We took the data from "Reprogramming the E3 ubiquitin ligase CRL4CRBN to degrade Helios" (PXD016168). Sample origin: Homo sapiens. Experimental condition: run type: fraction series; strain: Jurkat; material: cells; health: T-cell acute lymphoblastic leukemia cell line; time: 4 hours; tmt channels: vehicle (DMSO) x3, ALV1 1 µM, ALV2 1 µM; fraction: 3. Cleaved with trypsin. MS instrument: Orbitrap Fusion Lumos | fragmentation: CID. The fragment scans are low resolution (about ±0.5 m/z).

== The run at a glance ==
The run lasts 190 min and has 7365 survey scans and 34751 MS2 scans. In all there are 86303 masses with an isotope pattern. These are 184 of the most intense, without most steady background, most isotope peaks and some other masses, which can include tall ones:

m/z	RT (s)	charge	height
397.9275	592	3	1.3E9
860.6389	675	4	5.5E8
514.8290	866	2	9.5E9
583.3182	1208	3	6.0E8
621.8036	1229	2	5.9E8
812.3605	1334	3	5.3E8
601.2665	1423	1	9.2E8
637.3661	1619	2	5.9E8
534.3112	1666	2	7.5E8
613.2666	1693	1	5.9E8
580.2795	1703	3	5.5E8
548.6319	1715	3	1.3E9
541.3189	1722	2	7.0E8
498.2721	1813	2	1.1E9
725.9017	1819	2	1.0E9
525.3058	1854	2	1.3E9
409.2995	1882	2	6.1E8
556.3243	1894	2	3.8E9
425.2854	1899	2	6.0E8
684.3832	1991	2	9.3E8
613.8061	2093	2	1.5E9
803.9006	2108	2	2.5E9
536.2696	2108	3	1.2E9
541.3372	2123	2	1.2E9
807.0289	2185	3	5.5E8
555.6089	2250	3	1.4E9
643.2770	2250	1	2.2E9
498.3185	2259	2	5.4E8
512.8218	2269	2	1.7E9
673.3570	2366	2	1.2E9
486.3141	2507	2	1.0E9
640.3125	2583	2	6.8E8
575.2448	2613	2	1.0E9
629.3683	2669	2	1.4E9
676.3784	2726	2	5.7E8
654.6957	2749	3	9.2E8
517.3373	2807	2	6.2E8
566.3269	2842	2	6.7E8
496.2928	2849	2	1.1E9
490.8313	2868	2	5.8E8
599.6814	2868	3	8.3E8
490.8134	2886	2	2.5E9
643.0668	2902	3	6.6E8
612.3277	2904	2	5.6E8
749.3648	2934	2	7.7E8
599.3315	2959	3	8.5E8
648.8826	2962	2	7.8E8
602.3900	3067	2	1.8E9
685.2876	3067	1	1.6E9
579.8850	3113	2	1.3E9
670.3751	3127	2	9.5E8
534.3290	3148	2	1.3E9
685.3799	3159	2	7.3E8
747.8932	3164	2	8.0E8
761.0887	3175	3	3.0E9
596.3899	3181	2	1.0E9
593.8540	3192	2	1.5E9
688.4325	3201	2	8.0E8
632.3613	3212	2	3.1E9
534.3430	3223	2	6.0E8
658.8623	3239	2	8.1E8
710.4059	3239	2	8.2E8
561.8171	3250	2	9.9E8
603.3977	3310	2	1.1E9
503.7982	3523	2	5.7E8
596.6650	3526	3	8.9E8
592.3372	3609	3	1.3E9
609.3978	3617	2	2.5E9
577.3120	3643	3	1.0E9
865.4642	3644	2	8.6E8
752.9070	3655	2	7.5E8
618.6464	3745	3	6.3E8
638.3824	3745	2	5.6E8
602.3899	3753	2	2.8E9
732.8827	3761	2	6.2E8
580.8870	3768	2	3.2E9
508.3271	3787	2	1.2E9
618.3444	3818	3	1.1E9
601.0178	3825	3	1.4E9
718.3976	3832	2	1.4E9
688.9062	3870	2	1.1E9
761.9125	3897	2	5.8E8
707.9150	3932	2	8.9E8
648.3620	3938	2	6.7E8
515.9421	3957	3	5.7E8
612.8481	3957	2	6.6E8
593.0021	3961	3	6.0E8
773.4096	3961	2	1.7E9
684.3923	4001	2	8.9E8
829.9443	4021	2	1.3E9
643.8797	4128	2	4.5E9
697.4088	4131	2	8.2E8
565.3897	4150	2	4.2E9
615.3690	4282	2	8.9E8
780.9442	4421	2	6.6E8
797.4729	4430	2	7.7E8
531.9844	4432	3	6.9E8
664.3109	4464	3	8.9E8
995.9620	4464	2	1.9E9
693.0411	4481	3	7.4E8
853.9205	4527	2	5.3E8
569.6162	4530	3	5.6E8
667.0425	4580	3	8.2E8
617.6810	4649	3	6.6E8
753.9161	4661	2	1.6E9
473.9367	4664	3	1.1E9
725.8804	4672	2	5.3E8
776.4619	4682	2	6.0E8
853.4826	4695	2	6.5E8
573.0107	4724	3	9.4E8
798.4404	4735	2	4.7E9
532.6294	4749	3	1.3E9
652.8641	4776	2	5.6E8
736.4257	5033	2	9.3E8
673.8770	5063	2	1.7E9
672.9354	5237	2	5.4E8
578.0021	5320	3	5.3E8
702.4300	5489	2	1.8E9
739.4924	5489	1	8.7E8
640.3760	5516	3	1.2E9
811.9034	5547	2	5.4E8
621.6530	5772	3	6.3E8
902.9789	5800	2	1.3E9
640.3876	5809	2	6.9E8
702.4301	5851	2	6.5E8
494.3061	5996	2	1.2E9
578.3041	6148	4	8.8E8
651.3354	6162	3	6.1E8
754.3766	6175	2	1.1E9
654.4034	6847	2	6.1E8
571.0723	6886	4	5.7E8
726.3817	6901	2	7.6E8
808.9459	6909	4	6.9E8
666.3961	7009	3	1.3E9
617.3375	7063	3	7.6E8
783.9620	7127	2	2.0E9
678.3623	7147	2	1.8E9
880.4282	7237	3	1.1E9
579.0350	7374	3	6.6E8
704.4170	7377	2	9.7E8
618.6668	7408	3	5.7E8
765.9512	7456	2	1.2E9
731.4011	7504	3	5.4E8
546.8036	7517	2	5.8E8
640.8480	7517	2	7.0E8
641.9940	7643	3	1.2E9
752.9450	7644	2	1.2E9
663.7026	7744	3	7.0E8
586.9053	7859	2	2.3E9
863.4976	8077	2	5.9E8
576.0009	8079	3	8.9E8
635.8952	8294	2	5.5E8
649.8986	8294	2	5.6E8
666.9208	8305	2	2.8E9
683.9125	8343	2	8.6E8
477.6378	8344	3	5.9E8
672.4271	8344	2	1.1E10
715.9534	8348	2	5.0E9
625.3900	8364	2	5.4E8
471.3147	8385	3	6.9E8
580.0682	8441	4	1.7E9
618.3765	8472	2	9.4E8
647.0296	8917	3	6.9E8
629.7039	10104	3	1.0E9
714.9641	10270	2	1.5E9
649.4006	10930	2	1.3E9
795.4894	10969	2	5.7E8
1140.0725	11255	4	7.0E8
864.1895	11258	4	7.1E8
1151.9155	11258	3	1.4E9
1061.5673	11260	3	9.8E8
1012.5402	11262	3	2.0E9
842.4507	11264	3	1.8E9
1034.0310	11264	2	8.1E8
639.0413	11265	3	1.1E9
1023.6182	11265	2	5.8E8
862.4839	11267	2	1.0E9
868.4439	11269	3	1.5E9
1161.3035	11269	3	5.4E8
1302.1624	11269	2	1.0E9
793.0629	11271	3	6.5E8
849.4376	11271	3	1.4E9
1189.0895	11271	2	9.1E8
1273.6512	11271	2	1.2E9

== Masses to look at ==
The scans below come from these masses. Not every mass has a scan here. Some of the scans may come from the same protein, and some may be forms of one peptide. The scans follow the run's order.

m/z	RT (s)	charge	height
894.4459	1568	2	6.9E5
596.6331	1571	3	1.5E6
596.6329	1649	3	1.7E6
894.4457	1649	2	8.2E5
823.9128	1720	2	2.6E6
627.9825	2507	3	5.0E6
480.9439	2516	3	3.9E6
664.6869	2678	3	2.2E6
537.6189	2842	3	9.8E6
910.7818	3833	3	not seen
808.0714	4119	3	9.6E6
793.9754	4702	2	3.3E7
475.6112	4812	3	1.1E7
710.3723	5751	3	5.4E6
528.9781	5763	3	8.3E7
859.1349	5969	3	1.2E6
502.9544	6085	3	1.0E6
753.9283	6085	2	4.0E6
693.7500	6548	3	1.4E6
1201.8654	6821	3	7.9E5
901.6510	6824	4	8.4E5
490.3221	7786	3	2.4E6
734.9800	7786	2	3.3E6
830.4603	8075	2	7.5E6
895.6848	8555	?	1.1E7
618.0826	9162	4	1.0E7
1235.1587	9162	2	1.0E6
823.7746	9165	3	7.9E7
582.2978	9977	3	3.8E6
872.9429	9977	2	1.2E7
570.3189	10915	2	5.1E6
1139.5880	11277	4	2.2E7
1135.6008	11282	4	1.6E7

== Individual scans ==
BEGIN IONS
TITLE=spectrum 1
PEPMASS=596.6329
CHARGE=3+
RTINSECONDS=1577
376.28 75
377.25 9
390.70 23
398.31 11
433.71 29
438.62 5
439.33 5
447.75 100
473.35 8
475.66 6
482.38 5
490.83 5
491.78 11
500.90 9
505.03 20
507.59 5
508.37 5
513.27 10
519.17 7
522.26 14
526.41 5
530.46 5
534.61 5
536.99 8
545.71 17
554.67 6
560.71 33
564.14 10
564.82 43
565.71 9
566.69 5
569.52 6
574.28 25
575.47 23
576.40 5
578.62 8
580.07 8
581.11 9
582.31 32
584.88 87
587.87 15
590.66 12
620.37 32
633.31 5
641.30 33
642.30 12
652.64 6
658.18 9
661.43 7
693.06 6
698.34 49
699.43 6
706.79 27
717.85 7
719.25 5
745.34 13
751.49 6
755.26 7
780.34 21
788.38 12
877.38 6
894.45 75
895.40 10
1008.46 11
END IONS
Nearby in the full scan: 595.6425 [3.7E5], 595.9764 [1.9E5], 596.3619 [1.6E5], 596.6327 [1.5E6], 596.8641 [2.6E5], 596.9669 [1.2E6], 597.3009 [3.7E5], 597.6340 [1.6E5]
Possible identities: {"[+229.1629]-GPPC[+57.0215]GPVNC[+57.0215]N[+0.9840]EK[+229.1629]": "firm"}
What each peak is: 376.28 [y1 +K[+229.1629]], 620.37 [y3 +N[+0.9840]E], 780.34 [y4 +C[+57.0215]], 390.70 [y4++], 894.45 [y5 +N], 545.71 [y7++ +PV], 574.28 [y8++ +G], 751.49 [y11++ +PPC[+57.0215]], 641.30 [b4], 698.34 [b5 +G], 398.31 [b6++ +P], 447.75 [b7++ +V], 1008.46 [b8 +N], 505.03 [b8++], 584.88 [b9++ +C[+57.0215]], 706.79 [b11++ +N[+0.9840]E], 877.38 [y5-NH3], 633.31 [b10-H2O++], 590.66 [parent-H2O+++], 377.25 [y1 isotope], 699.43 [b5 isotope], 895.40 [y5 isotope]

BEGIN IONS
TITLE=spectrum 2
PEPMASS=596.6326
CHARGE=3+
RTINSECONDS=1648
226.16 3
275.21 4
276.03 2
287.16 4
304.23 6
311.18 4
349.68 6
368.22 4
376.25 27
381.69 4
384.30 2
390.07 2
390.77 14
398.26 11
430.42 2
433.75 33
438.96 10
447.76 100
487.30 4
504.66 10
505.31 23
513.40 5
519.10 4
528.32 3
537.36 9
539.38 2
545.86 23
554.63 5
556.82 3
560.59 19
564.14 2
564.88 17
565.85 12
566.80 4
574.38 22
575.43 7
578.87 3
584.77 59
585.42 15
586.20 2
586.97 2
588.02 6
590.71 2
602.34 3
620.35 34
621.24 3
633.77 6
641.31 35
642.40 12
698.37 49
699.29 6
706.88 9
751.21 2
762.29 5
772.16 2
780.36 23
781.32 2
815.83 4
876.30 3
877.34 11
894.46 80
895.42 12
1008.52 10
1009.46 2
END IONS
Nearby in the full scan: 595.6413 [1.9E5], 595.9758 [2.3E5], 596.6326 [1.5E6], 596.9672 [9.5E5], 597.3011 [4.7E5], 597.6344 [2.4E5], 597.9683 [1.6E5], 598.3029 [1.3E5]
Same precursor as scan 1. The peaks in common include scan 1's b11++, y1, y3, y4, y4++, y5, y7++ and y8++.
Possible identities: {"[+229.1629]-GPPC[+57.0215]GPVNC[+57.0215]N[+0.9840]EK[+229.1629]": "firm"}
What each peak is: 376.25 [y1 +K[+229.1629]], 505.31 [y2 +E], 620.35 [y3 +N[+0.9840]], 780.36 [y4 +C[+57.0215]], 390.77 [y4++], 894.46 [y5 +N], 545.86 [y7++ +PV], 574.38 [y8++ +G], 287.16 [b1 +[+229.1629]-G], 384.30 [b2 +P], 641.31 [b4 +PC[+57.0215]], 698.37 [b5 +G], 398.26 [b6++ +P], 447.76 [b7++ +V], 1008.52 [b8 +N], 504.66 [b8++], 584.77 [b9++ +C[+57.0215]], 706.88 [b11++ +N[+0.9840]E], 487.30 [y2-H2O], 602.34 [y3-H2O], 877.34 [y5-NH3], 438.96 [b7-H2O++], 621.24 [y3 isotope], 699.29 [b5 isotope], 781.32 [y4 isotope], 895.42 [y5 isotope], 1009.46 [b8 isotope]

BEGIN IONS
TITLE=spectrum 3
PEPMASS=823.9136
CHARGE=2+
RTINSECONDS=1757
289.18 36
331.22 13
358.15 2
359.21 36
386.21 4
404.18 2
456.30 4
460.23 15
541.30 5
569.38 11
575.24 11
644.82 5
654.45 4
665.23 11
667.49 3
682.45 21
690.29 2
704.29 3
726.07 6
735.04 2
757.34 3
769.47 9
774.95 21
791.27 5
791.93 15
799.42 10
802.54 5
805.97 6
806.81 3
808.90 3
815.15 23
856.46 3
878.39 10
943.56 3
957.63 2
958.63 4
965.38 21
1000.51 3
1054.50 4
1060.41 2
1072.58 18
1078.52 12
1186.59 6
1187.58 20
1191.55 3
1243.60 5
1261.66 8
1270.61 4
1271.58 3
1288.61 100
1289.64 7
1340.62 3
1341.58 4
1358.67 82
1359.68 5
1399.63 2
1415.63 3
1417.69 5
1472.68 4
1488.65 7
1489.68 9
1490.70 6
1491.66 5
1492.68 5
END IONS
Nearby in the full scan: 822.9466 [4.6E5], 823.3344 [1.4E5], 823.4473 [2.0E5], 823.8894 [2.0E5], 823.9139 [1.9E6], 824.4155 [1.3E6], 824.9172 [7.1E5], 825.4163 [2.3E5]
Possible identities: {"[+229.1629]-EPLLSSSENGN[+0.9840]GGR": "firm"}
What each peak is: 289.18 [y3 +GGR], 404.18 [y4 +N[+0.9840]], 575.24 [y6 +NG], 704.29 [y7 +E], 791.27 [y8 +S], 878.39 [y9 +S], 965.38 [y10 +S], 1078.52 [y11 +L], 1191.55 [y12 +L], 1288.61 [y13 +P], 644.82 [y13++], 359.21 [b1 +[+229.1629]-E], 456.30 [b2 +P], 569.38 [b3 +L], 682.45 [b4 +L], 769.47 [b5 +S], 856.46 [b6 +S], 943.56 [b7 +S], 1072.58 [b8 +E], 1186.59 [b9 +N], 1243.60 [b10 +G], 1358.67 [b11 +N[+0.9840]], 1415.63 [b12 +G], 1472.68 [b13 +G], 386.21 [y4-H2O], 1060.41 [y11-H2O], 1270.61 [y13-H2O], 1054.50 [b8-H2O], 1340.62 [b11-H2O], 1341.58 [b11-NH3], 331.22 [a1], 541.30 [a3], 654.45 [a4], 815.15 [parent-H2O++], 1289.64 [y13 isotope], 1359.68 [b11 isotope]

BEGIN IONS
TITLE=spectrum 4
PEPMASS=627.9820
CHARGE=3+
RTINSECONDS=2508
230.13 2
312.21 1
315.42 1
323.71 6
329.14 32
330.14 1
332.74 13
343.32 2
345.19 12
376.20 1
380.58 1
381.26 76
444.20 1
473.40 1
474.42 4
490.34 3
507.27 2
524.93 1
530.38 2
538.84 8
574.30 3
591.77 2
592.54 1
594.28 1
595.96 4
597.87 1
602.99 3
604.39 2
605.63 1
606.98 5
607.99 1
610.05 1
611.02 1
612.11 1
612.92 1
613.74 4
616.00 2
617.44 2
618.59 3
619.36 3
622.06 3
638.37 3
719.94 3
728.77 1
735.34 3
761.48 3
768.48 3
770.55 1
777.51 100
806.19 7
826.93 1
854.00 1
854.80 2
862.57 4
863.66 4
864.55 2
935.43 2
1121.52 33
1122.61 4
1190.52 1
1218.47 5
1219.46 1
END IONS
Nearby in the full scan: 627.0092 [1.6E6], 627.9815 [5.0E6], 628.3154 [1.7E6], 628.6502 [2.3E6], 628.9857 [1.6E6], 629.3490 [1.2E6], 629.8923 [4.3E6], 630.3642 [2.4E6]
Possible identities: {"[+229.1629]-IFRDGEEAGAYDGPR": "firm"}
What each peak is: 329.14 [y3 +GPR], 735.34 [y7], 935.43 [y9 +EA], 1121.52 [y11 +GE], 343.32 [b1 +[+229.1629]-I], 490.34 [b2 +F], 323.71 [b3++ +R], 761.48 [b4 +D], 381.26 [b4++], 474.42 [b6++ +GE], 538.84 [b7++ +E], 574.30 [b8++ +A], 602.99 [b9++ +G], 638.37 [b10++ +A], 719.94 [b11++ +Y], 777.51 [b12++ +D], 1218.47 [y12-H2O], 768.48 [b12-H2O++], 622.06 [parent-H2O+++], 1122.61 [y11 isotope], 1219.46 [y12-H2O isotope]

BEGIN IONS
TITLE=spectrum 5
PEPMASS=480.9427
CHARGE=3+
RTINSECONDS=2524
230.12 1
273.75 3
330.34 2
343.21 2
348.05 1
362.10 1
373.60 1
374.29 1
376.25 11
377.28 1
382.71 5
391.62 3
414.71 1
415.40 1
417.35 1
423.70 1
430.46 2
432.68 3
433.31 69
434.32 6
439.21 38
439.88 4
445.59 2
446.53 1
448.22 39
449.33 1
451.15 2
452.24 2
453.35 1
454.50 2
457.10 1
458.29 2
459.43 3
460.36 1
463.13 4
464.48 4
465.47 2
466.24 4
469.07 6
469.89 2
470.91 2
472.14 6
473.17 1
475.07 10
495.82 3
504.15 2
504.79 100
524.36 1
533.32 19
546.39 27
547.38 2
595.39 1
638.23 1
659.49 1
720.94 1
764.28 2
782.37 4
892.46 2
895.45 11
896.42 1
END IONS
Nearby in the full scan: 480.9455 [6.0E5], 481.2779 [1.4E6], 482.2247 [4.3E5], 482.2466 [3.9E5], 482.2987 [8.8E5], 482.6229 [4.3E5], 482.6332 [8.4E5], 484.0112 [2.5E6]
Possible identities: {"[+229.1629]-SSGM[+15.9949]SSLLGK[+229.1629]": "firm"}
What each peak is: 376.25 [y1 +K[+229.1629]], 433.31 [y2 +G], 546.39 [y3 +L], 273.75 [y3++], 330.34 [y4++ +L], 782.37 [b6], 391.62 [b6++], 895.45 [b7 +L], 448.22 [b7++], 504.79 [b8++ +L], 533.32 [b9++ +G], 382.71 [b6-H2O++], 439.21 [b7-H2O++], 495.82 [b8-H2O++], 475.07 [parent-H2O+++], 377.28 [y1 isotope], 434.32 [y2 isotope], 547.38 [y3 isotope], 896.42 [b7 isotope]

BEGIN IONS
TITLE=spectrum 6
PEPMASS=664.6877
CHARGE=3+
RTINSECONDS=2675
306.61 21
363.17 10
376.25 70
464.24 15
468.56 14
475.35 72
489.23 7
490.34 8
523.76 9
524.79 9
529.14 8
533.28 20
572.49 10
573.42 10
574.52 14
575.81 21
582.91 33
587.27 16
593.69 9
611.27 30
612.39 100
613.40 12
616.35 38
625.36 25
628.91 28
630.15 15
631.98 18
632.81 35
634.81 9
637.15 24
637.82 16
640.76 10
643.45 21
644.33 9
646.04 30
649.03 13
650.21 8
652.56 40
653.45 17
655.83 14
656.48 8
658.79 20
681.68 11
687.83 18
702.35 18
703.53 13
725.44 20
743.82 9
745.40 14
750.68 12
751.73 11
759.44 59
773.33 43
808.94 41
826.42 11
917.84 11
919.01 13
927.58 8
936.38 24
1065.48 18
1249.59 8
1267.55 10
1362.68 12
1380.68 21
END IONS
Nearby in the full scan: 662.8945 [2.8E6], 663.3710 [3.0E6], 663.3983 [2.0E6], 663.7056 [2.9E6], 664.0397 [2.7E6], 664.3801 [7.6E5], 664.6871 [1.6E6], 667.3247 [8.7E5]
Possible identities: {"[+229.1629]-NAGDDAYETTLHVK[+229.1629]": "firm"}
What each peak is: 376.25 [y1 +K[+229.1629]], 475.35 [y2 +V], 612.39 [y3 +H], 725.44 [y4 +L], 826.42 [y5 +T], 927.58 [y6 +T], 464.24 [y6++], 529.14 [y7++ +E], 646.04 [y9++ +AY], 587.27 [b4], 702.35 [b5 +D], 773.33 [b6 +A], 936.38 [b7 +Y], 1065.48 [b8 +E], 533.28 [b8++], 1267.55 [b10 +TT], 1380.68 [b11 +L], 759.44 [b12++ +H], 808.94 [b13++ +V], 625.36 [b10-H2O++], 658.79 [parent-H2O+++], 613.40 [y3 isotope]

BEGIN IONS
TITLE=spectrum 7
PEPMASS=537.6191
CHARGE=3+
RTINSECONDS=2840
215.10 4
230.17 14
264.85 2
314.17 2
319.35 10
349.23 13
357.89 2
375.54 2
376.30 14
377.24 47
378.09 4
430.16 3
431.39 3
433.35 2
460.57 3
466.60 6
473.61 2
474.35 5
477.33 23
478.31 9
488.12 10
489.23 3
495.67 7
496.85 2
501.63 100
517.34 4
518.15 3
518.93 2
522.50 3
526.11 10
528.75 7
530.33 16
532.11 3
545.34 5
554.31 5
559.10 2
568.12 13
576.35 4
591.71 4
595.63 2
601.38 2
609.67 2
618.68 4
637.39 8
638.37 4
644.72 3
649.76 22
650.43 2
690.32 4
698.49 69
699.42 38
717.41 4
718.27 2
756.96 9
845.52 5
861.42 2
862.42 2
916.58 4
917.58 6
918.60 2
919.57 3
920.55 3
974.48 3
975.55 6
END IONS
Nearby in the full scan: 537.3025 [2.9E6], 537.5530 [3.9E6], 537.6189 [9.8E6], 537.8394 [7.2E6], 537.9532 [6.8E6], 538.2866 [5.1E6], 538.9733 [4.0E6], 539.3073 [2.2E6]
Possible identities: {"VDVFREDLC[+57.0215]TK[+229.1629]": "firm"}
What each peak is: 376.30 [y1 +K[+229.1629]], 477.33 [y2 +T], 637.39 [y3 +C[+57.0215]], 319.35 [y3++], 649.76 [y8++], 698.49 [y9++ +V], 215.10 [b2 +VD], 314.17 [b3 +V], 861.42 [b7], 974.48 [b8 +L], 488.12 [b8++], 568.12 [b9++ +C[+57.0215]], 478.31 [y2 isotope], 638.37 [y3 isotope]

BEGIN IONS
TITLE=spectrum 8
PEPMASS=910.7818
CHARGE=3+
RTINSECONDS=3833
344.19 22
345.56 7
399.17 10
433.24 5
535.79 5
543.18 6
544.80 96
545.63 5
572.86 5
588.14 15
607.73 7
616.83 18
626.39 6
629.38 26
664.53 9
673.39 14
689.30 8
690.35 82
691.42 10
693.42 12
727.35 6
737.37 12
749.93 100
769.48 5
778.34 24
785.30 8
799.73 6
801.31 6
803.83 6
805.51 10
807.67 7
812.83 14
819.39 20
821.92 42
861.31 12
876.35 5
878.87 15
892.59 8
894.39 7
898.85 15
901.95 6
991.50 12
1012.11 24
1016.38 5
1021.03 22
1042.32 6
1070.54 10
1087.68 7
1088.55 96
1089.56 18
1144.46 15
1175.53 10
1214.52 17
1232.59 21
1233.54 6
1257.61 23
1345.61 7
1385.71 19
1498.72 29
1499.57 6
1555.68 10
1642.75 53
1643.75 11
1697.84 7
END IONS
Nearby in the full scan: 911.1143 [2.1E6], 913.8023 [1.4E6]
Possible identities: {"[+229.1629]-NPGQTC[+57.0215]EQLQLGSPN[+0.9840]GEPC[+57.0215]GK[+229.1629]": "firm"}
What each peak is: 433.24 [y2 +GK[+229.1629]], 690.35 [y4 +PC[+57.0215]], 819.39 [y5 +E], 876.35 [y6 +G], 991.50 [y7 +N[+0.9840]], 1088.55 [y8 +P], 544.80 [y8++], 1175.53 [y9 +S], 1232.59 [y10 +G], 616.83 [y10++], 1345.61 [y11 +L], 673.39 [y11++], 737.37 [y12++ +Q], 344.19 [b1 +[+229.1629]-N], 626.39 [b4 +PGQ], 727.35 [b5 +T], 1016.38 [b7 +C[+57.0215]E], 1144.46 [b8 +Q], 572.86 [b8++], 1257.61 [b9 +L], 629.38 [b9++], 1385.71 [b10 +Q], 693.42 [b10++], 1498.72 [b11 +L], 749.93 [b11++], 1555.68 [b12 +G], 778.34 [b12++], 1642.75 [b13 +S], 821.92 [b13++], 1021.03 [b17++], 801.31 [y5-H2O], 1070.54 [y8-H2O], 1214.52 [y10-H2O], 607.73 [y10-H2O++], 664.53 [y11-H2O++], 1697.84 [y14-NH3], 769.48 [b12-H2O++], 812.83 [b13-H2O++], 861.31 [b14-H2O++], 1012.11 [b17-H2O++], 691.42 [y4 isotope], 1089.56 [y8 isotope], 1233.54 [y10 isotope], 1499.57 [b11 isotope], 1643.75 [b13 isotope]

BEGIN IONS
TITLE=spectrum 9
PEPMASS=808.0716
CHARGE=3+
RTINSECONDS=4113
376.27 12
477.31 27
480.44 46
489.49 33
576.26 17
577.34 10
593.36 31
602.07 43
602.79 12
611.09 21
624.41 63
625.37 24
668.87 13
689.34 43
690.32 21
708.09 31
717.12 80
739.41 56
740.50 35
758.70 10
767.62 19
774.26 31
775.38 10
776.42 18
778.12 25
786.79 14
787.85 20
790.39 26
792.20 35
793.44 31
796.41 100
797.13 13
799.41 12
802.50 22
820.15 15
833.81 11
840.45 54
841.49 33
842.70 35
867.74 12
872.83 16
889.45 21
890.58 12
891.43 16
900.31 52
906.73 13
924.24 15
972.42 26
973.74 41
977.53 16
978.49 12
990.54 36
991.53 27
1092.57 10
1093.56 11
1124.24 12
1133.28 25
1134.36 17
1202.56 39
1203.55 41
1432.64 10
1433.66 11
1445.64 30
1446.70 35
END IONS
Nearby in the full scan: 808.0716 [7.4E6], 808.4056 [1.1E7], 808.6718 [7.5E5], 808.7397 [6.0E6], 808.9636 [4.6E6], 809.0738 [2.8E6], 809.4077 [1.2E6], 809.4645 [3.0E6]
Possible identities: {"[+229.1629]-GC[+57.0215]ELISTPDQDHTDFTK[+229.1629]": "firm"}
What each peak is: 376.27 [y1 +K[+229.1629]], 477.31 [y2 +T], 624.41 [y3 +F], 739.41 [y4 +D], 840.45 [y5 +T], 977.53 [y6 +H], 489.49 [y6++], 1092.57 [y7 +D], 611.09 [y8++ +Q], 1432.64 [y10 +PD], 717.12 [y10++], 767.62 [y11++ +T], 867.74 [y13++ +IS], 924.24 [y14++ +L], 576.26 [b3 +[+229.1629]-GC[+57.0215]E], 689.34 [b4 +L], 889.45 [b6 +IS], 990.54 [b7 +T], 1202.56 [b9 +PD], 602.07 [b9++], 1445.64 [b11 +QD], 792.20 [b12++ +H], 842.70 [b13++ +T], 900.31 [b14++ +D], 973.74 [b15++ +F], 972.42 [b7-H2O], 625.37 [y3 isotope], 690.32 [b4 isotope], 740.50 [y4 isotope], 841.49 [y5 isotope], 890.58 [b6 isotope], 978.49 [y6 isotope], 991.53 [b7 isotope]

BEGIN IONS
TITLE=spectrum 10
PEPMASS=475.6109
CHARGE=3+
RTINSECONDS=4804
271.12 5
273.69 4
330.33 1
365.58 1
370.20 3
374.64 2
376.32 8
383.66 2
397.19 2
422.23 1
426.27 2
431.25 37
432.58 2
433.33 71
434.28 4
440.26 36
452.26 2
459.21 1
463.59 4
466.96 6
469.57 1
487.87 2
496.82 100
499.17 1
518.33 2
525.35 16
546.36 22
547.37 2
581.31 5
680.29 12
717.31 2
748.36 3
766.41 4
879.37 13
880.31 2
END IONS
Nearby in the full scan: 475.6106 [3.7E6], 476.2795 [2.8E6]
Relative to scan 5, the neutral mass is about 16.00 Da lighter. The peaks in common include scan 5's y1, y2, y3 and y3++. Moved by the same mass, divided by the ion's charge: that scan's b6 to 766.41, b7 to 879.37, b7++ to 440.26, b8++ to 496.82, b9++ to 525.35.
Possible identities: {"[+229.1629]-SSGMSSLLGK[+229.1629]": "good"}
What each peak is: 376.32 [y1 +K[+229.1629]], 433.33 [y2 +G], 546.36 [y3 +L], 273.69 [y3++], 766.41 [b6], 879.37 [b7 +L], 440.26 [b7++], 496.82 [b8++ +L], 525.35 [b9++ +G], 748.36 [b6-H2O], 374.64 [b6-H2O++], 431.25 [b7-H2O++], 434.28 [y2 isotope], 547.37 [y3 isotope], 880.31 [b7 isotope]

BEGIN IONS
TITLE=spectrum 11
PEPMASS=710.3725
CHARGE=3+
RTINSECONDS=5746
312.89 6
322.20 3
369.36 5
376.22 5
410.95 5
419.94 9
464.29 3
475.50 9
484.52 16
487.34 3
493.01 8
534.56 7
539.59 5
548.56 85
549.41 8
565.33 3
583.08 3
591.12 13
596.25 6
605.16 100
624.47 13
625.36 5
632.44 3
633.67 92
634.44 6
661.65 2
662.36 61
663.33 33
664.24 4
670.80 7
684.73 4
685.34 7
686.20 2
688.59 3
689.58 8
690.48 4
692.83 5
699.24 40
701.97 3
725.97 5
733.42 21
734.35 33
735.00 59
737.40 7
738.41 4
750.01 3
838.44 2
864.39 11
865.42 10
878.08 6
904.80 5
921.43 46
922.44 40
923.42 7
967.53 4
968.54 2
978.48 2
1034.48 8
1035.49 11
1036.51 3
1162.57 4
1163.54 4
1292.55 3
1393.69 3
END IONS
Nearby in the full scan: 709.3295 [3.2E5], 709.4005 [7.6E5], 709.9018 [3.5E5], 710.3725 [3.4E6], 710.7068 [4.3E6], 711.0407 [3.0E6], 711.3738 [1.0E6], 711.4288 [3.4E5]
Possible identities: {"[+229.1629]-VSAHITEQLGMAPGGEFR": "firm"}
What each peak is: 322.20 [y2 +FR], 565.33 [y5 +GGE], 662.36 [y6 +P], 733.42 [y7 +A], 864.39 [y8 +M], 921.43 [y9 +G], 1034.48 [y10 +L], 1162.57 [y11 +Q], 487.34 [b3 +[+229.1629]-VSA], 312.89 [b4++ +H], 737.40 [b5 +I], 369.36 [b5++], 838.44 [b6 +T], 419.94 [b6++], 967.53 [b7 +E], 484.52 [b7++], 605.16 [b9++ +QL], 633.67 [b10++ +G], 699.24 [b11++ +M], 734.35 [b12++ +A], 475.50 [b7-H2O++], 548.56 [b8++ or y15+++], 624.47 [b4 or b10-H2O++], 663.33 [y6 isotope], 738.41 [b5 isotope], 968.54 [b7 isotope]

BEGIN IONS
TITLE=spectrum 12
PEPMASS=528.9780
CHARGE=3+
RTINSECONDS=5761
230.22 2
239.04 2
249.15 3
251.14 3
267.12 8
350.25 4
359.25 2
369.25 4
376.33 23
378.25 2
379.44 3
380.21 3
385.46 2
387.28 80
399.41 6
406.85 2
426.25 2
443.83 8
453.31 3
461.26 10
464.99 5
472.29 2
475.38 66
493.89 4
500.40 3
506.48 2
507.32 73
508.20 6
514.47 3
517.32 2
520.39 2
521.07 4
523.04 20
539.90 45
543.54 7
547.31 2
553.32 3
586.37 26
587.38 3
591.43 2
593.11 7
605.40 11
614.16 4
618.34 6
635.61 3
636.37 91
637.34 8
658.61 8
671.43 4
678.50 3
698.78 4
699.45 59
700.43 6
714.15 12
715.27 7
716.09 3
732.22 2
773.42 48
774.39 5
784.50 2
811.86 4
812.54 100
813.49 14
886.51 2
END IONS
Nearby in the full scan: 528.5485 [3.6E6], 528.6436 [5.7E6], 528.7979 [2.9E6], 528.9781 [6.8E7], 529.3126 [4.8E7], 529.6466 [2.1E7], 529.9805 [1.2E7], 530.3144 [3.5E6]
Possible identities: {"[+229.1629]-ELNILHEMK[+229.1629]": "firm"}
What each peak is: 376.33 [y1 +K[+229.1629]], 507.32 [y2 +M], 636.37 [y3 +E], 773.42 [y4 +H], 387.28 [y4++], 886.51 [y5 +L], 443.83 [y5++], 500.40 [y6++ +I], 472.29 [b2 +[+229.1629]-EL], 586.37 [b3 +N], 699.45 [b4 +I], 350.25 [b4++], 812.54 [b5 +L], 475.38 [b6++ +H], 539.90 [b7++ +E], 618.34 [y3-H2O], 523.04 [parent-H2O+++], 508.20 [y2 isotope], 587.38 [b3 isotope], 637.34 [y3 isotope], 700.43 [b4 isotope], 774.39 [y4 isotope], 813.49 [b5 isotope]

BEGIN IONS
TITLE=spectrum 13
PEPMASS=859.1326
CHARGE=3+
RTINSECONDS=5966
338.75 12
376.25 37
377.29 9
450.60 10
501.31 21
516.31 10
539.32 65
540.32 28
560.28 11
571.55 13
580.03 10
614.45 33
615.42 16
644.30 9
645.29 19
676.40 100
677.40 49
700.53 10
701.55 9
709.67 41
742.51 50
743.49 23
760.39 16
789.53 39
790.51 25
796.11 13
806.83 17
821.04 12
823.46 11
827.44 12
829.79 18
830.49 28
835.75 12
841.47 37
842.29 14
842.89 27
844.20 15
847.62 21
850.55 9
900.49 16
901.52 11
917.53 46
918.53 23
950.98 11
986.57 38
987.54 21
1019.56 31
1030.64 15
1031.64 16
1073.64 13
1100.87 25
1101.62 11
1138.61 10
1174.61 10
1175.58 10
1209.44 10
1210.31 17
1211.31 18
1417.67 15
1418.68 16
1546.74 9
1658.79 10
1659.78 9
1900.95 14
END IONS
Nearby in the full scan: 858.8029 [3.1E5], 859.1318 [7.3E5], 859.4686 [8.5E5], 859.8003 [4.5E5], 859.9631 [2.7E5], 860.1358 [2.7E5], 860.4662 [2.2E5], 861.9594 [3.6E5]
Possible identities: {"[+229.1629]-ASLLQN[+0.9840]ESTNEQLQIHYK[+229.1629]": "tentative", "[+229.1629]-ASLLQ[+0.9840]NESTNEQLQIHYK[+229.1629]": "speculative"}
Same sequence; the site is what is uncertain.
What each peak is for the first candidate: 376.25 [y1 +K[+229.1629]], 539.32 [y2 +Y], 676.40 [y3 +H], 338.75 [y3++], 789.53 [y4 +I], 917.53 [y5 +Q], 1030.64 [y6 +L], 580.03 [y7++ +Q], 501.31 [b3 +[+229.1629]-ASL], 614.45 [b4 +L], 742.51 [b5 +Q], 986.57 [b7 +N[+0.9840]E], 1073.64 [b8 +S], 1174.61 [b9 +T], 645.29 [b10++ +N], 1417.67 [b11 +E], 709.67 [b11++], 1658.79 [b13 +QL], 829.79 [b13++], 950.98 [b15++ +QI], 1100.87 [b17++ +HY], 900.49 [y5-NH3], 700.53 [b11-H2O++], 821.04 [b13-H2O++], 377.29 [y1 isotope], 540.32 [y2 isotope], 615.42 [b4 isotope], 677.40 [y3 isotope], 743.49 [b5 isotope], 790.51 [y4 isotope], 901.52 [y5-NH3 isotope], 918.53 [y5 isotope], 987.54 [b7 isotope], 1418.68 [b11 isotope], 1659.78 [b13 isotope]

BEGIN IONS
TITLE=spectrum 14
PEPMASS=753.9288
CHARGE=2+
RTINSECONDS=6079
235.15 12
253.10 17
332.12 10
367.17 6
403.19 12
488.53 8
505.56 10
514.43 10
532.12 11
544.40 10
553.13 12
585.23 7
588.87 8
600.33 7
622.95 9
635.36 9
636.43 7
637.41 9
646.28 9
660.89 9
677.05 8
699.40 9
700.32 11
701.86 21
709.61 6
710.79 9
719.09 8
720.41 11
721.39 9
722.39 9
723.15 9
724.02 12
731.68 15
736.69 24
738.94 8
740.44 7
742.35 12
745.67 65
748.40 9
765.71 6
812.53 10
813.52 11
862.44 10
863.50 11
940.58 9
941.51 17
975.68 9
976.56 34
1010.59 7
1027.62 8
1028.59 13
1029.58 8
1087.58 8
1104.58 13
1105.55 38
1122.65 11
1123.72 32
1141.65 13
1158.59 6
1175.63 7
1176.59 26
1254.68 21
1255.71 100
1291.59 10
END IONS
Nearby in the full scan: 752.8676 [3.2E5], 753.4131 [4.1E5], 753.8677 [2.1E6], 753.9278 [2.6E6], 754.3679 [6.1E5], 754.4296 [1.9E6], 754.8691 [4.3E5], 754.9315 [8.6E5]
Possible identities: {"[+229.1629]-QLEVLQSINPH": "firm"}
What each peak is: 253.10 [y2 +PH], 367.17 [y3 +N], 600.33 [b3 +[+229.1629]-QLE], 699.40 [b4 +V], 812.53 [b5 +L], 940.58 [b6 +Q], 1027.62 [b7 +S], 1254.68 [b9 +IN], 235.15 [y2-H2O], 1010.59 [b7-NH3], 1122.65 [b8-H2O], 1123.72 [b8-NH3]

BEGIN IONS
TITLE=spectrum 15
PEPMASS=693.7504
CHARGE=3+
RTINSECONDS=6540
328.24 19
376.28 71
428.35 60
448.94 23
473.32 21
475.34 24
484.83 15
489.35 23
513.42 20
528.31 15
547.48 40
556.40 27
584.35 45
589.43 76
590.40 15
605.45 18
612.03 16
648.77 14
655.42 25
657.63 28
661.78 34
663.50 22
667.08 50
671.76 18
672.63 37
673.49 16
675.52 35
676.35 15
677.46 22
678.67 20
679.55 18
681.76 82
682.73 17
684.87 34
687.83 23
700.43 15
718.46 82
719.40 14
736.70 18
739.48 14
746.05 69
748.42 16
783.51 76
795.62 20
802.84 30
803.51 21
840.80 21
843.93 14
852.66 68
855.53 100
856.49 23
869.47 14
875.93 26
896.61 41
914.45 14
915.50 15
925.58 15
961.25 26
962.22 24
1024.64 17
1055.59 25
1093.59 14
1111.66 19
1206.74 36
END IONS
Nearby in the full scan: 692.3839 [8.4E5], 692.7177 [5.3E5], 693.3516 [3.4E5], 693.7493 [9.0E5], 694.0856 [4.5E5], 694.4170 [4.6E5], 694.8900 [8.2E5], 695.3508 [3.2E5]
Possible identities: {"[+229.1629]-VALAAQLQSIHENVK[+229.1629]": "firm"}
What each peak is: 376.28 [y1 +K[+229.1629]], 475.34 [y2 +V], 589.43 [y3 +N], 718.46 [y4 +E], 855.53 [y5 +H], 428.35 [y5++], 484.83 [y6++ +I], 1055.59 [y7 +S], 528.31 [y7++], 648.77 [y9++ +LQ], 748.42 [y11++ +AQ], 840.80 [y13++ +LA], 875.93 [y14++ +A], 513.42 [b3 +[+229.1629]-VAL], 655.42 [b5 +AA], 783.51 [b6 +Q], 896.61 [b7 +L], 448.94 [b7++], 1024.64 [b8 +Q], 1111.66 [b9 +S], 681.76 [b11++ +IH], 746.05 [b12++ +E], 852.66 [b14++ +NV], 700.43 [y4-H2O], 547.48 [b9-H2O++], 672.63 [b11-H2O++], 556.40 [b9++ or a4], 584.35 [b4 or y14+++], 687.83 [parent-H2O+++], 590.40 [y3 isotope], 719.40 [y4 isotope], 856.49 [y5 isotope]

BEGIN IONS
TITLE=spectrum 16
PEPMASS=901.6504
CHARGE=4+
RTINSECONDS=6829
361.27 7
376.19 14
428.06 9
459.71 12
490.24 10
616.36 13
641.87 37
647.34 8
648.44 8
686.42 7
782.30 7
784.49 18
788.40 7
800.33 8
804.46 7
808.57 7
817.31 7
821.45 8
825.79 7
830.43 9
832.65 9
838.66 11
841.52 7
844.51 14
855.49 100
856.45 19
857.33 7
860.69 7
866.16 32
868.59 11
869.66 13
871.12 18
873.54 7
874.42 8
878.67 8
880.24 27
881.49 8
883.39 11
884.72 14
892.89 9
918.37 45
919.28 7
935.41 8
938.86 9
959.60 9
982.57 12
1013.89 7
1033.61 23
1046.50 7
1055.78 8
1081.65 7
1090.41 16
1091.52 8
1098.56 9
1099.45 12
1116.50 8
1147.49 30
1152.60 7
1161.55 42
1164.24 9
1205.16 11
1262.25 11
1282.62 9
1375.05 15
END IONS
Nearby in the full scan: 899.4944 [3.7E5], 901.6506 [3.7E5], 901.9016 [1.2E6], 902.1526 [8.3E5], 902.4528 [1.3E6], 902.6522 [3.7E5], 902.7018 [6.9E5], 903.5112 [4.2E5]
Possible identities: {"[+229.1629]-LWSPAAPENSPTC[+57.0215]SPESSSGGQGGDPSDEEWR": "firm"}
What each peak is: 361.27 [y2 +WR], 490.24 [y3 +E], 821.45 [y6 +SDE], 918.37 [y7 +P], 459.71 [y7++], 1090.41 [y9 +GD], 1147.49 [y10 +G], 782.30 [y15++], 825.79 [y16++ +S], 938.86 [y18++ +PE], 982.57 [y19++ +S], 1161.55 [y22++ +PTC[+57.0215]], 1205.16 [y23++ +S], 1262.25 [y24++ +N], 1375.05 [y26++ +PE], 616.36 [b3 +[+229.1629]-LWS], 784.49 [b5 +PA], 855.49 [b6 +A], 1081.65 [b8 +PE], 1282.62 [b10 +NS], 641.87 [b10++], 881.49 [y17-H2O++], 1152.60 [y22-H2O++], 856.45 [b6 isotope], 919.28 [y7 isotope], 1091.52 [y9 isotope]

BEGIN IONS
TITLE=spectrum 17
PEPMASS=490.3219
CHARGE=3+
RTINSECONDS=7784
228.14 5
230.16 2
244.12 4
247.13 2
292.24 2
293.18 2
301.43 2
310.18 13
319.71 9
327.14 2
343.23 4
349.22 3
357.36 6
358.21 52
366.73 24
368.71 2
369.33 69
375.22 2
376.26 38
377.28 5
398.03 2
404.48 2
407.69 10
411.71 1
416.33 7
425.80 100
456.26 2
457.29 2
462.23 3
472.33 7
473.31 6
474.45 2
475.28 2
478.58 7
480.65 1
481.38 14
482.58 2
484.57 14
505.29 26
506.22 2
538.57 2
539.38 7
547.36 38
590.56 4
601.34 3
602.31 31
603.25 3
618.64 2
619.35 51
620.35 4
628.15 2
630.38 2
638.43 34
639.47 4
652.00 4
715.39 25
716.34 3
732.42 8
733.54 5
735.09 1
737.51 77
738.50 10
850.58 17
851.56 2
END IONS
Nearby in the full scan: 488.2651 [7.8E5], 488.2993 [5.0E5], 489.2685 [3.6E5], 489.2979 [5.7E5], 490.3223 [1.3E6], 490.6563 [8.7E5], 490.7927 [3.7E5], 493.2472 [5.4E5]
Possible identities: {"[+229.1629]-PLVVVINEK[+229.1629]": "firm"}
What each peak is: 376.26 [y1 +K[+229.1629]], 505.29 [y2 +E], 619.35 [y3 +N], 310.18 [y3++], 732.42 [y4 +I], 366.73 [y4++], 416.33 [y5++ +V], 539.38 [b3 +[+229.1629]-PLV], 638.43 [b4 +V], 319.71 [b4++], 737.51 [b5 +V], 369.33 [b5++], 850.58 [b6 +I], 425.80 [b6++], 547.36 [b8++ +NE], 358.21 [y1-H2O], 601.34 [y3-H2O], 602.31 [y3-NH3], 715.39 [y4-NH3], 407.69 [y5-NH3++ or y5-H2O++], 484.57 [parent-H2O+++], 377.28 [y1 isotope], 506.22 [y2 isotope], 603.25 [y3-NH3 isotope], 620.35 [y3 isotope], 639.47 [b4 isotope], 716.34 [y4-NH3 isotope], 738.50 [b5 isotope], 851.56 [b6 isotope]

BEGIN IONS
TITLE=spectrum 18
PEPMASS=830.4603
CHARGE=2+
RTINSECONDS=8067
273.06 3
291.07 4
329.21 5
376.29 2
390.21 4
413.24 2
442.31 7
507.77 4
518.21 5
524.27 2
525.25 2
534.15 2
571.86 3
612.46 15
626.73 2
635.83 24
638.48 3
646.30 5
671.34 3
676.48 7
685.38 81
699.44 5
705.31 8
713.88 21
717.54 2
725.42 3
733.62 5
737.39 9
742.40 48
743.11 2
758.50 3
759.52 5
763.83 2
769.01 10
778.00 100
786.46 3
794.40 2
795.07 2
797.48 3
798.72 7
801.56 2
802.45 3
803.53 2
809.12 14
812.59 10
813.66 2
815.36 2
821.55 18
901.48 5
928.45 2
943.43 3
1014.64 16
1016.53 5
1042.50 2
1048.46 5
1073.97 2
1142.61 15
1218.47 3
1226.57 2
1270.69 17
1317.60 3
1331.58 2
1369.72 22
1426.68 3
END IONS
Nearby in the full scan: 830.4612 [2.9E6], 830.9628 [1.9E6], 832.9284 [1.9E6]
Possible identities: {"[+229.1629]-VIGLSSDLQQVGGAS": "firm"}
What each peak is: 291.07 [y4], 390.21 [y5 +V], 518.21 [y6 +Q], 646.30 [y7 +Q], 759.52 [y8 +L], 1048.46 [y11 +SSD], 1218.47 [y13 +GL], 1331.58 [y14 +I], 329.21 [b1 +[+229.1629]-V], 442.31 [b2 +I], 612.46 [b4 +GL], 699.44 [b5 +S], 786.46 [b6 +S], 901.48 [b7 +D], 1014.64 [b8 +L], 1142.61 [b9 +Q], 1270.69 [b10 +Q], 1369.72 [b11 +V], 1426.68 [b12 +G], 273.06 [y4-H2O], 742.40 [y8-NH3], 943.43 [y10-H2O], 758.50 [a6], 821.55 [parent-H2O++]

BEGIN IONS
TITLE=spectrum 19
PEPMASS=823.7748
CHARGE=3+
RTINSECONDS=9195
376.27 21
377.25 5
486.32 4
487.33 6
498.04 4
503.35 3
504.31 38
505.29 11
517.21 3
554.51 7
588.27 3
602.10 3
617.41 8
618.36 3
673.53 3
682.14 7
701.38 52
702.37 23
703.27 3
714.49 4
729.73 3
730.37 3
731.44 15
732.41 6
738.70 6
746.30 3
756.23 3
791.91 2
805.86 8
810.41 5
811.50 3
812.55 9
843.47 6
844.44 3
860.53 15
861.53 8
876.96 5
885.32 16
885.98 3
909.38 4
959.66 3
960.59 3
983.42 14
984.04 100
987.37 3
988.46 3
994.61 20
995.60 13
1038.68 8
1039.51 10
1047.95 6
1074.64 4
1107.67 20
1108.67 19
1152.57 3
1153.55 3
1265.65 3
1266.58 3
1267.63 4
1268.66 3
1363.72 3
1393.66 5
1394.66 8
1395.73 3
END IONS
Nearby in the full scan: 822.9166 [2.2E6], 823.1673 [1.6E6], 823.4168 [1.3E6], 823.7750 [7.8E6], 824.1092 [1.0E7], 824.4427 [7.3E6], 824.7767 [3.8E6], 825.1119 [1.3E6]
Possible identities: {"[+229.1629]-DENLPPVIC[+57.0215]QDVENLQK[+229.1629]": "firm"}
What each peak is: 376.27 [y1 +K[+229.1629]], 504.31 [y2 +Q], 617.41 [y3 +L], 731.44 [y4 +N], 860.53 [y5 +E], 959.66 [y6 +V], 1074.64 [y7 +D], 885.32 [y13++], 588.27 [b3 +[+229.1629]-DEN], 701.38 [b4 +L], 994.61 [b7 +PPV], 1107.67 [b8 +I], 554.51 [b8++], 1267.63 [b9 +C[+57.0215]], 983.42 [b15++], 486.32 [y2-H2O], 487.33 [y2-NH3], 843.47 [y5-NH3], 377.25 [y1 isotope], 505.29 [y2 isotope], 618.36 [y3 isotope], 702.37 [b4 isotope], 732.41 [y4 isotope], 844.44 [y5-NH3 isotope], 861.53 [y5 isotope], 995.60 [b7 isotope], 1268.66 [b9 isotope]

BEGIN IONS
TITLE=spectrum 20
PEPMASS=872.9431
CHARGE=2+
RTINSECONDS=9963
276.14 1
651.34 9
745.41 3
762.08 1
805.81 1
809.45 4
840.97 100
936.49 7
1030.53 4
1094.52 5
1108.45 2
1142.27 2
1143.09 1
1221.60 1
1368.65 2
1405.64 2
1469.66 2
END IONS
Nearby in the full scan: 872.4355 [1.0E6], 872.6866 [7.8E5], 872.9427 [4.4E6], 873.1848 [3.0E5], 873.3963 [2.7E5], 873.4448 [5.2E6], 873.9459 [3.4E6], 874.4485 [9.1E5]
Possible identities: {"[+229.1629]-M[+15.9949]FLGDAVDVFETR": "firm"}
What each peak is: 276.14 [y2 +TR], 651.34 [y5 +VFE], 936.49 [y8 +AVD], 1108.45 [y10 +GD], 1221.60 [y11 +L], 1368.65 [y12 +F], 809.45 [b5], 1094.52 [b8 +AVD], 1469.66 [b11 +VFE]

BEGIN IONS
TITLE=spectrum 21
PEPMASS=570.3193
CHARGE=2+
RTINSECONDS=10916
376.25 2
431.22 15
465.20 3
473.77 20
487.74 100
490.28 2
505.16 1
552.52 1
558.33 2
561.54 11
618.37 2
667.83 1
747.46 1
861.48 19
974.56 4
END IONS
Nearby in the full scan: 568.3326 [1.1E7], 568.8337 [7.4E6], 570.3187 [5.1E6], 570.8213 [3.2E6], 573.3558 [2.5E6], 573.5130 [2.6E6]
Possible identities: {"[+229.1629]-FIQENIF": "firm"}
What each peak is: 618.37 [b3 +[+229.1629]-FIQ], 747.46 [b4 +E], 861.48 [b5 +N], 974.56 [b6 +I], 376.25 [y3-NH3], 561.54 [parent-H2O++]

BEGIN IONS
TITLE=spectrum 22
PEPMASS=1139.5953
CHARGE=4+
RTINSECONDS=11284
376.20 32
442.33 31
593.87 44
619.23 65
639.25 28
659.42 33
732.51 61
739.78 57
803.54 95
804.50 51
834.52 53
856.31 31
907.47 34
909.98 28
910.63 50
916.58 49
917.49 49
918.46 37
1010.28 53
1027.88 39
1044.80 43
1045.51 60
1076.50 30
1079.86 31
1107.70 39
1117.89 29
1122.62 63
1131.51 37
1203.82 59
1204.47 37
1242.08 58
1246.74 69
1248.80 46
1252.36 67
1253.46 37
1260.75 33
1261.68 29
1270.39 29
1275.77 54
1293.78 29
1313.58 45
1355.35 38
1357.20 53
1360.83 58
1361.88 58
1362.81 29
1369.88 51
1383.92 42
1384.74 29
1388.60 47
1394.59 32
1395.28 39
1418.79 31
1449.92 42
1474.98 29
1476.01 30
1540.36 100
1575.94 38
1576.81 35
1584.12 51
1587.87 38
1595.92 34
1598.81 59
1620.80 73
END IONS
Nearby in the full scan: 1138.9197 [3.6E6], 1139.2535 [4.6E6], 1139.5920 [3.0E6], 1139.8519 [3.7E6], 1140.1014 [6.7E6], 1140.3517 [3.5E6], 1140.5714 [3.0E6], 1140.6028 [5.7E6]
Possible identities: {"[+229.1629]-IVPDDFETMLNSNINDLLM[+15.9949]VTYLANLTQSQIALNEK[+229.1629]": "fair", "[+229.1629]-IVPDDFETM[+15.9949]LNSNINDLLMVTYLANLTQSQIALNEK[+229.1629]": "speculative"}
Same sequence; the site is what is uncertain.
What each peak is for the first candidate: 376.20 [y1 +K[+229.1629]], 732.51 [y4 +LNE], 803.54 [y5 +A], 1044.80 [y7 +QI], 1360.83 [y10 +TQS], 1587.87 [y12 +NL], 442.33 [b2 +[+229.1629]-IV], 1045.51 [b7], 909.98 [b14++], 1260.75 [b20++], 1598.81 [b26++], 1383.92 [b22-H2O++], 1476.01 [b24-H2O++], 916.58 [y6 or b6], 804.50 [y5 isotope], 1361.88 [y10 isotope]

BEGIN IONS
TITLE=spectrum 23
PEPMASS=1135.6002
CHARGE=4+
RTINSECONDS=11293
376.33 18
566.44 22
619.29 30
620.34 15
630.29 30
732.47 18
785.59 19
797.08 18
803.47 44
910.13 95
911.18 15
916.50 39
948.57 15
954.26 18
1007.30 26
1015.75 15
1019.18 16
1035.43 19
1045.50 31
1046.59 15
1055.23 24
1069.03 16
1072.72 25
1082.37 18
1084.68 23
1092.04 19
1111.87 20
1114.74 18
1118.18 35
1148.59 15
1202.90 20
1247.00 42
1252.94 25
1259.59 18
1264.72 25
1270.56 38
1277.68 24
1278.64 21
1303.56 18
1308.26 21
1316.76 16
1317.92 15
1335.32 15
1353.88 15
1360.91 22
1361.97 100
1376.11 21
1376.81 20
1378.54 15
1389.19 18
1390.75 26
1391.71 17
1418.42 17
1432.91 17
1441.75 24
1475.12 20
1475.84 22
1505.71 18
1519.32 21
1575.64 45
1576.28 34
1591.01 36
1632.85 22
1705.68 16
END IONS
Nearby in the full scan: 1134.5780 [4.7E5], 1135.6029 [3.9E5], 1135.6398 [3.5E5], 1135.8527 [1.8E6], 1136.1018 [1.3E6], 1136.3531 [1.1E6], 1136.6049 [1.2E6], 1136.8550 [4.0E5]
Possible identities: {"[+229.1629]-IVPDDFETMLNSNINDLLMVTYLANLTQSQIALNEK[+229.1629]": "good"}
What each peak is: 376.33 [y1 +K[+229.1629]], 619.29 [y3 +NE], 732.47 [y4 +L], 803.47 [y5 +A], 566.44 [y8++ +SQI], 1360.91 [y10 +TQ], 1247.00 [y20++], 1475.12 [y24++], 1575.64 [y26++ +NS], 1045.50 [b7], 1277.68 [b9 +TM], 1390.75 [b10 +L], 1705.68 [b13 +NSN], 910.13 [b14++ +I], 1252.94 [b20++], 916.50 [y6 or b6], 1259.59 [y9 or b9-H2O], 620.34 [y3 isotope], 1046.59 [b7 isotope], 1278.64 [b9 isotope], 1391.71 [b10 isotope]

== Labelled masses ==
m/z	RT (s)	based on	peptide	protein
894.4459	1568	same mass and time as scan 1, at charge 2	[+229.1629]-GPPC[+57.0215]GPVNC[+57.0215]N[+0.9840]EK[+229.1629]	PSME1
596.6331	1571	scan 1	[+229.1629]-GPPC[+57.0215]GPVNC[+57.0215]N[+0.9840]EK[+229.1629]	PSME1
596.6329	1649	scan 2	[+229.1629]-GPPC[+57.0215]GPVNC[+57.0215]N[+0.9840]EK[+229.1629]	PSME1
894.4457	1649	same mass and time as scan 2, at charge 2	[+229.1629]-GPPC[+57.0215]GPVNC[+57.0215]N[+0.9840]EK[+229.1629]	PSME1
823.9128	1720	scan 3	[+229.1629]-EPLLSSSENGN[+0.9840]GGR	ARHGEF1
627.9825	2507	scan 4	[+229.1629]-IFRDGEEAGAYDGPR	PDIA3
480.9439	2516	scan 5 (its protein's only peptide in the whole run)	[+229.1629]-SSGM[+15.9949]SSLLGK[+229.1629]	CFDP1 (rests on one peptide)
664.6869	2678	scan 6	[+229.1629]-NAGDDAYETTLHVK[+229.1629]	ITGA4
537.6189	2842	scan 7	VDVFREDLC[+57.0215]TK[+229.1629]	PSME1
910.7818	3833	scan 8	[+229.1629]-NPGQTC[+57.0215]EQLQLGSPN[+0.9840]GEPC[+57.0215]GK[+229.1629]	ITGA4
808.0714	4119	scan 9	[+229.1629]-GC[+57.0215]ELISTPDQDHTDFTK[+229.1629]	TPK1
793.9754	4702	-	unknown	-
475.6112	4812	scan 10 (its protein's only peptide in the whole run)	[+229.1629]-SSGMSSLLGK[+229.1629]	CFDP1 (rests on one peptide)
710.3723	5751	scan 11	[+229.1629]-VSAHITEQLGMAPGGEFR	TRABD
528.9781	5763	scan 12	[+229.1629]-ELNILHEMK[+229.1629]	ITGA4
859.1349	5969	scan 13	[+229.1629]-ASLLQN[+0.9840]ESTNEQLQIHYK[+229.1629] (site uncertain)	COPS4
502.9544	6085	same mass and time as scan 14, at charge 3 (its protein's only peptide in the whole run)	[+229.1629]-QLEVLQSINPH	CCNB2 (rests on one peptide)
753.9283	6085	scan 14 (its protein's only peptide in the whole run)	[+229.1629]-QLEVLQSINPH	CCNB2 (rests on one peptide)
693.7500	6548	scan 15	[+229.1629]-VALAAQLQSIHENVK[+229.1629]	NUP58
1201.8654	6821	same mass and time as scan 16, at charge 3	[+229.1629]-LWSPAAPENSPTC[+57.0215]SPESSSGGQGGDPSDEEWR	MON1B
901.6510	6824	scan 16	[+229.1629]-LWSPAAPENSPTC[+57.0215]SPESSSGGQGGDPSDEEWR	MON1B
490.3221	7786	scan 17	[+229.1629]-PLVVVINEK[+229.1629]	ALG13 (or a close relative)
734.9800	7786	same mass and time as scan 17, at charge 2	[+229.1629]-PLVVVINEK[+229.1629]	ALG13 (or a close relative)
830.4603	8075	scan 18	[+229.1629]-VIGLSSDLQQVGGAS	EIF3F
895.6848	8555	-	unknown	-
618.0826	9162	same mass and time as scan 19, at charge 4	[+229.1629]-DENLPPVIC[+57.0215]QDVENLQK[+229.1629]	NUP58
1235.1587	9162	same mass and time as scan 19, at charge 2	[+229.1629]-DENLPPVIC[+57.0215]QDVENLQK[+229.1629]	NUP58
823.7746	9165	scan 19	[+229.1629]-DENLPPVIC[+57.0215]QDVENLQK[+229.1629]	NUP58
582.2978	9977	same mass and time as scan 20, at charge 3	[+229.1629]-M[+15.9949]FLGDAVDVFETR	NUP58
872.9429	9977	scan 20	[+229.1629]-M[+15.9949]FLGDAVDVFETR	NUP58
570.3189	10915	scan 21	[+229.1629]-FIQENIF	PDIA3
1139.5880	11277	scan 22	[+229.1629]-IVPDDFETMLNSNINDLLM[+15.9949]VTYLANLTQSQIALNEK[+229.1629] (site uncertain)	EIF3F
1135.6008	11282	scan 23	[+229.1629]-IVPDDFETMLNSNINDLLMVTYLANLTQSQIALNEK[+229.1629]	EIF3F

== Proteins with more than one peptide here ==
- Scans 1, 2 and 7: 2 peptides of Proteasome activator complex subunit 1 (PSME1, Q06323). These scans cover residues 14-24 and 98-109 of its 249 residues.
- Scans 4 and 21: 2 peptides of Protein disulfide-isomerase A3 (PDIA3, P30101). These scans cover residues 105-119 and 235-241 of its 505 residues.
- Scans 6, 8 and 12: 3 peptides of Integrin alpha-4 (ITGA4, P13612). These scans cover residues 96-116, 290-298 and 665-678 of its 1032 residues.
- Scans 15, 19 and 20: 3 peptides of Nucleoporin p58/p45 (NUP58, Q9BVL2). These scans cover residues 244-260, 397-411 and 423-435 of its 599 residues.
- Scans 18, 22 and 23: 2 peptides of Eukaryotic translation initiation factor 3 subunit F (EIF3F, O00303). These scans cover residues 262-276 and 318-353 of its 357 residues.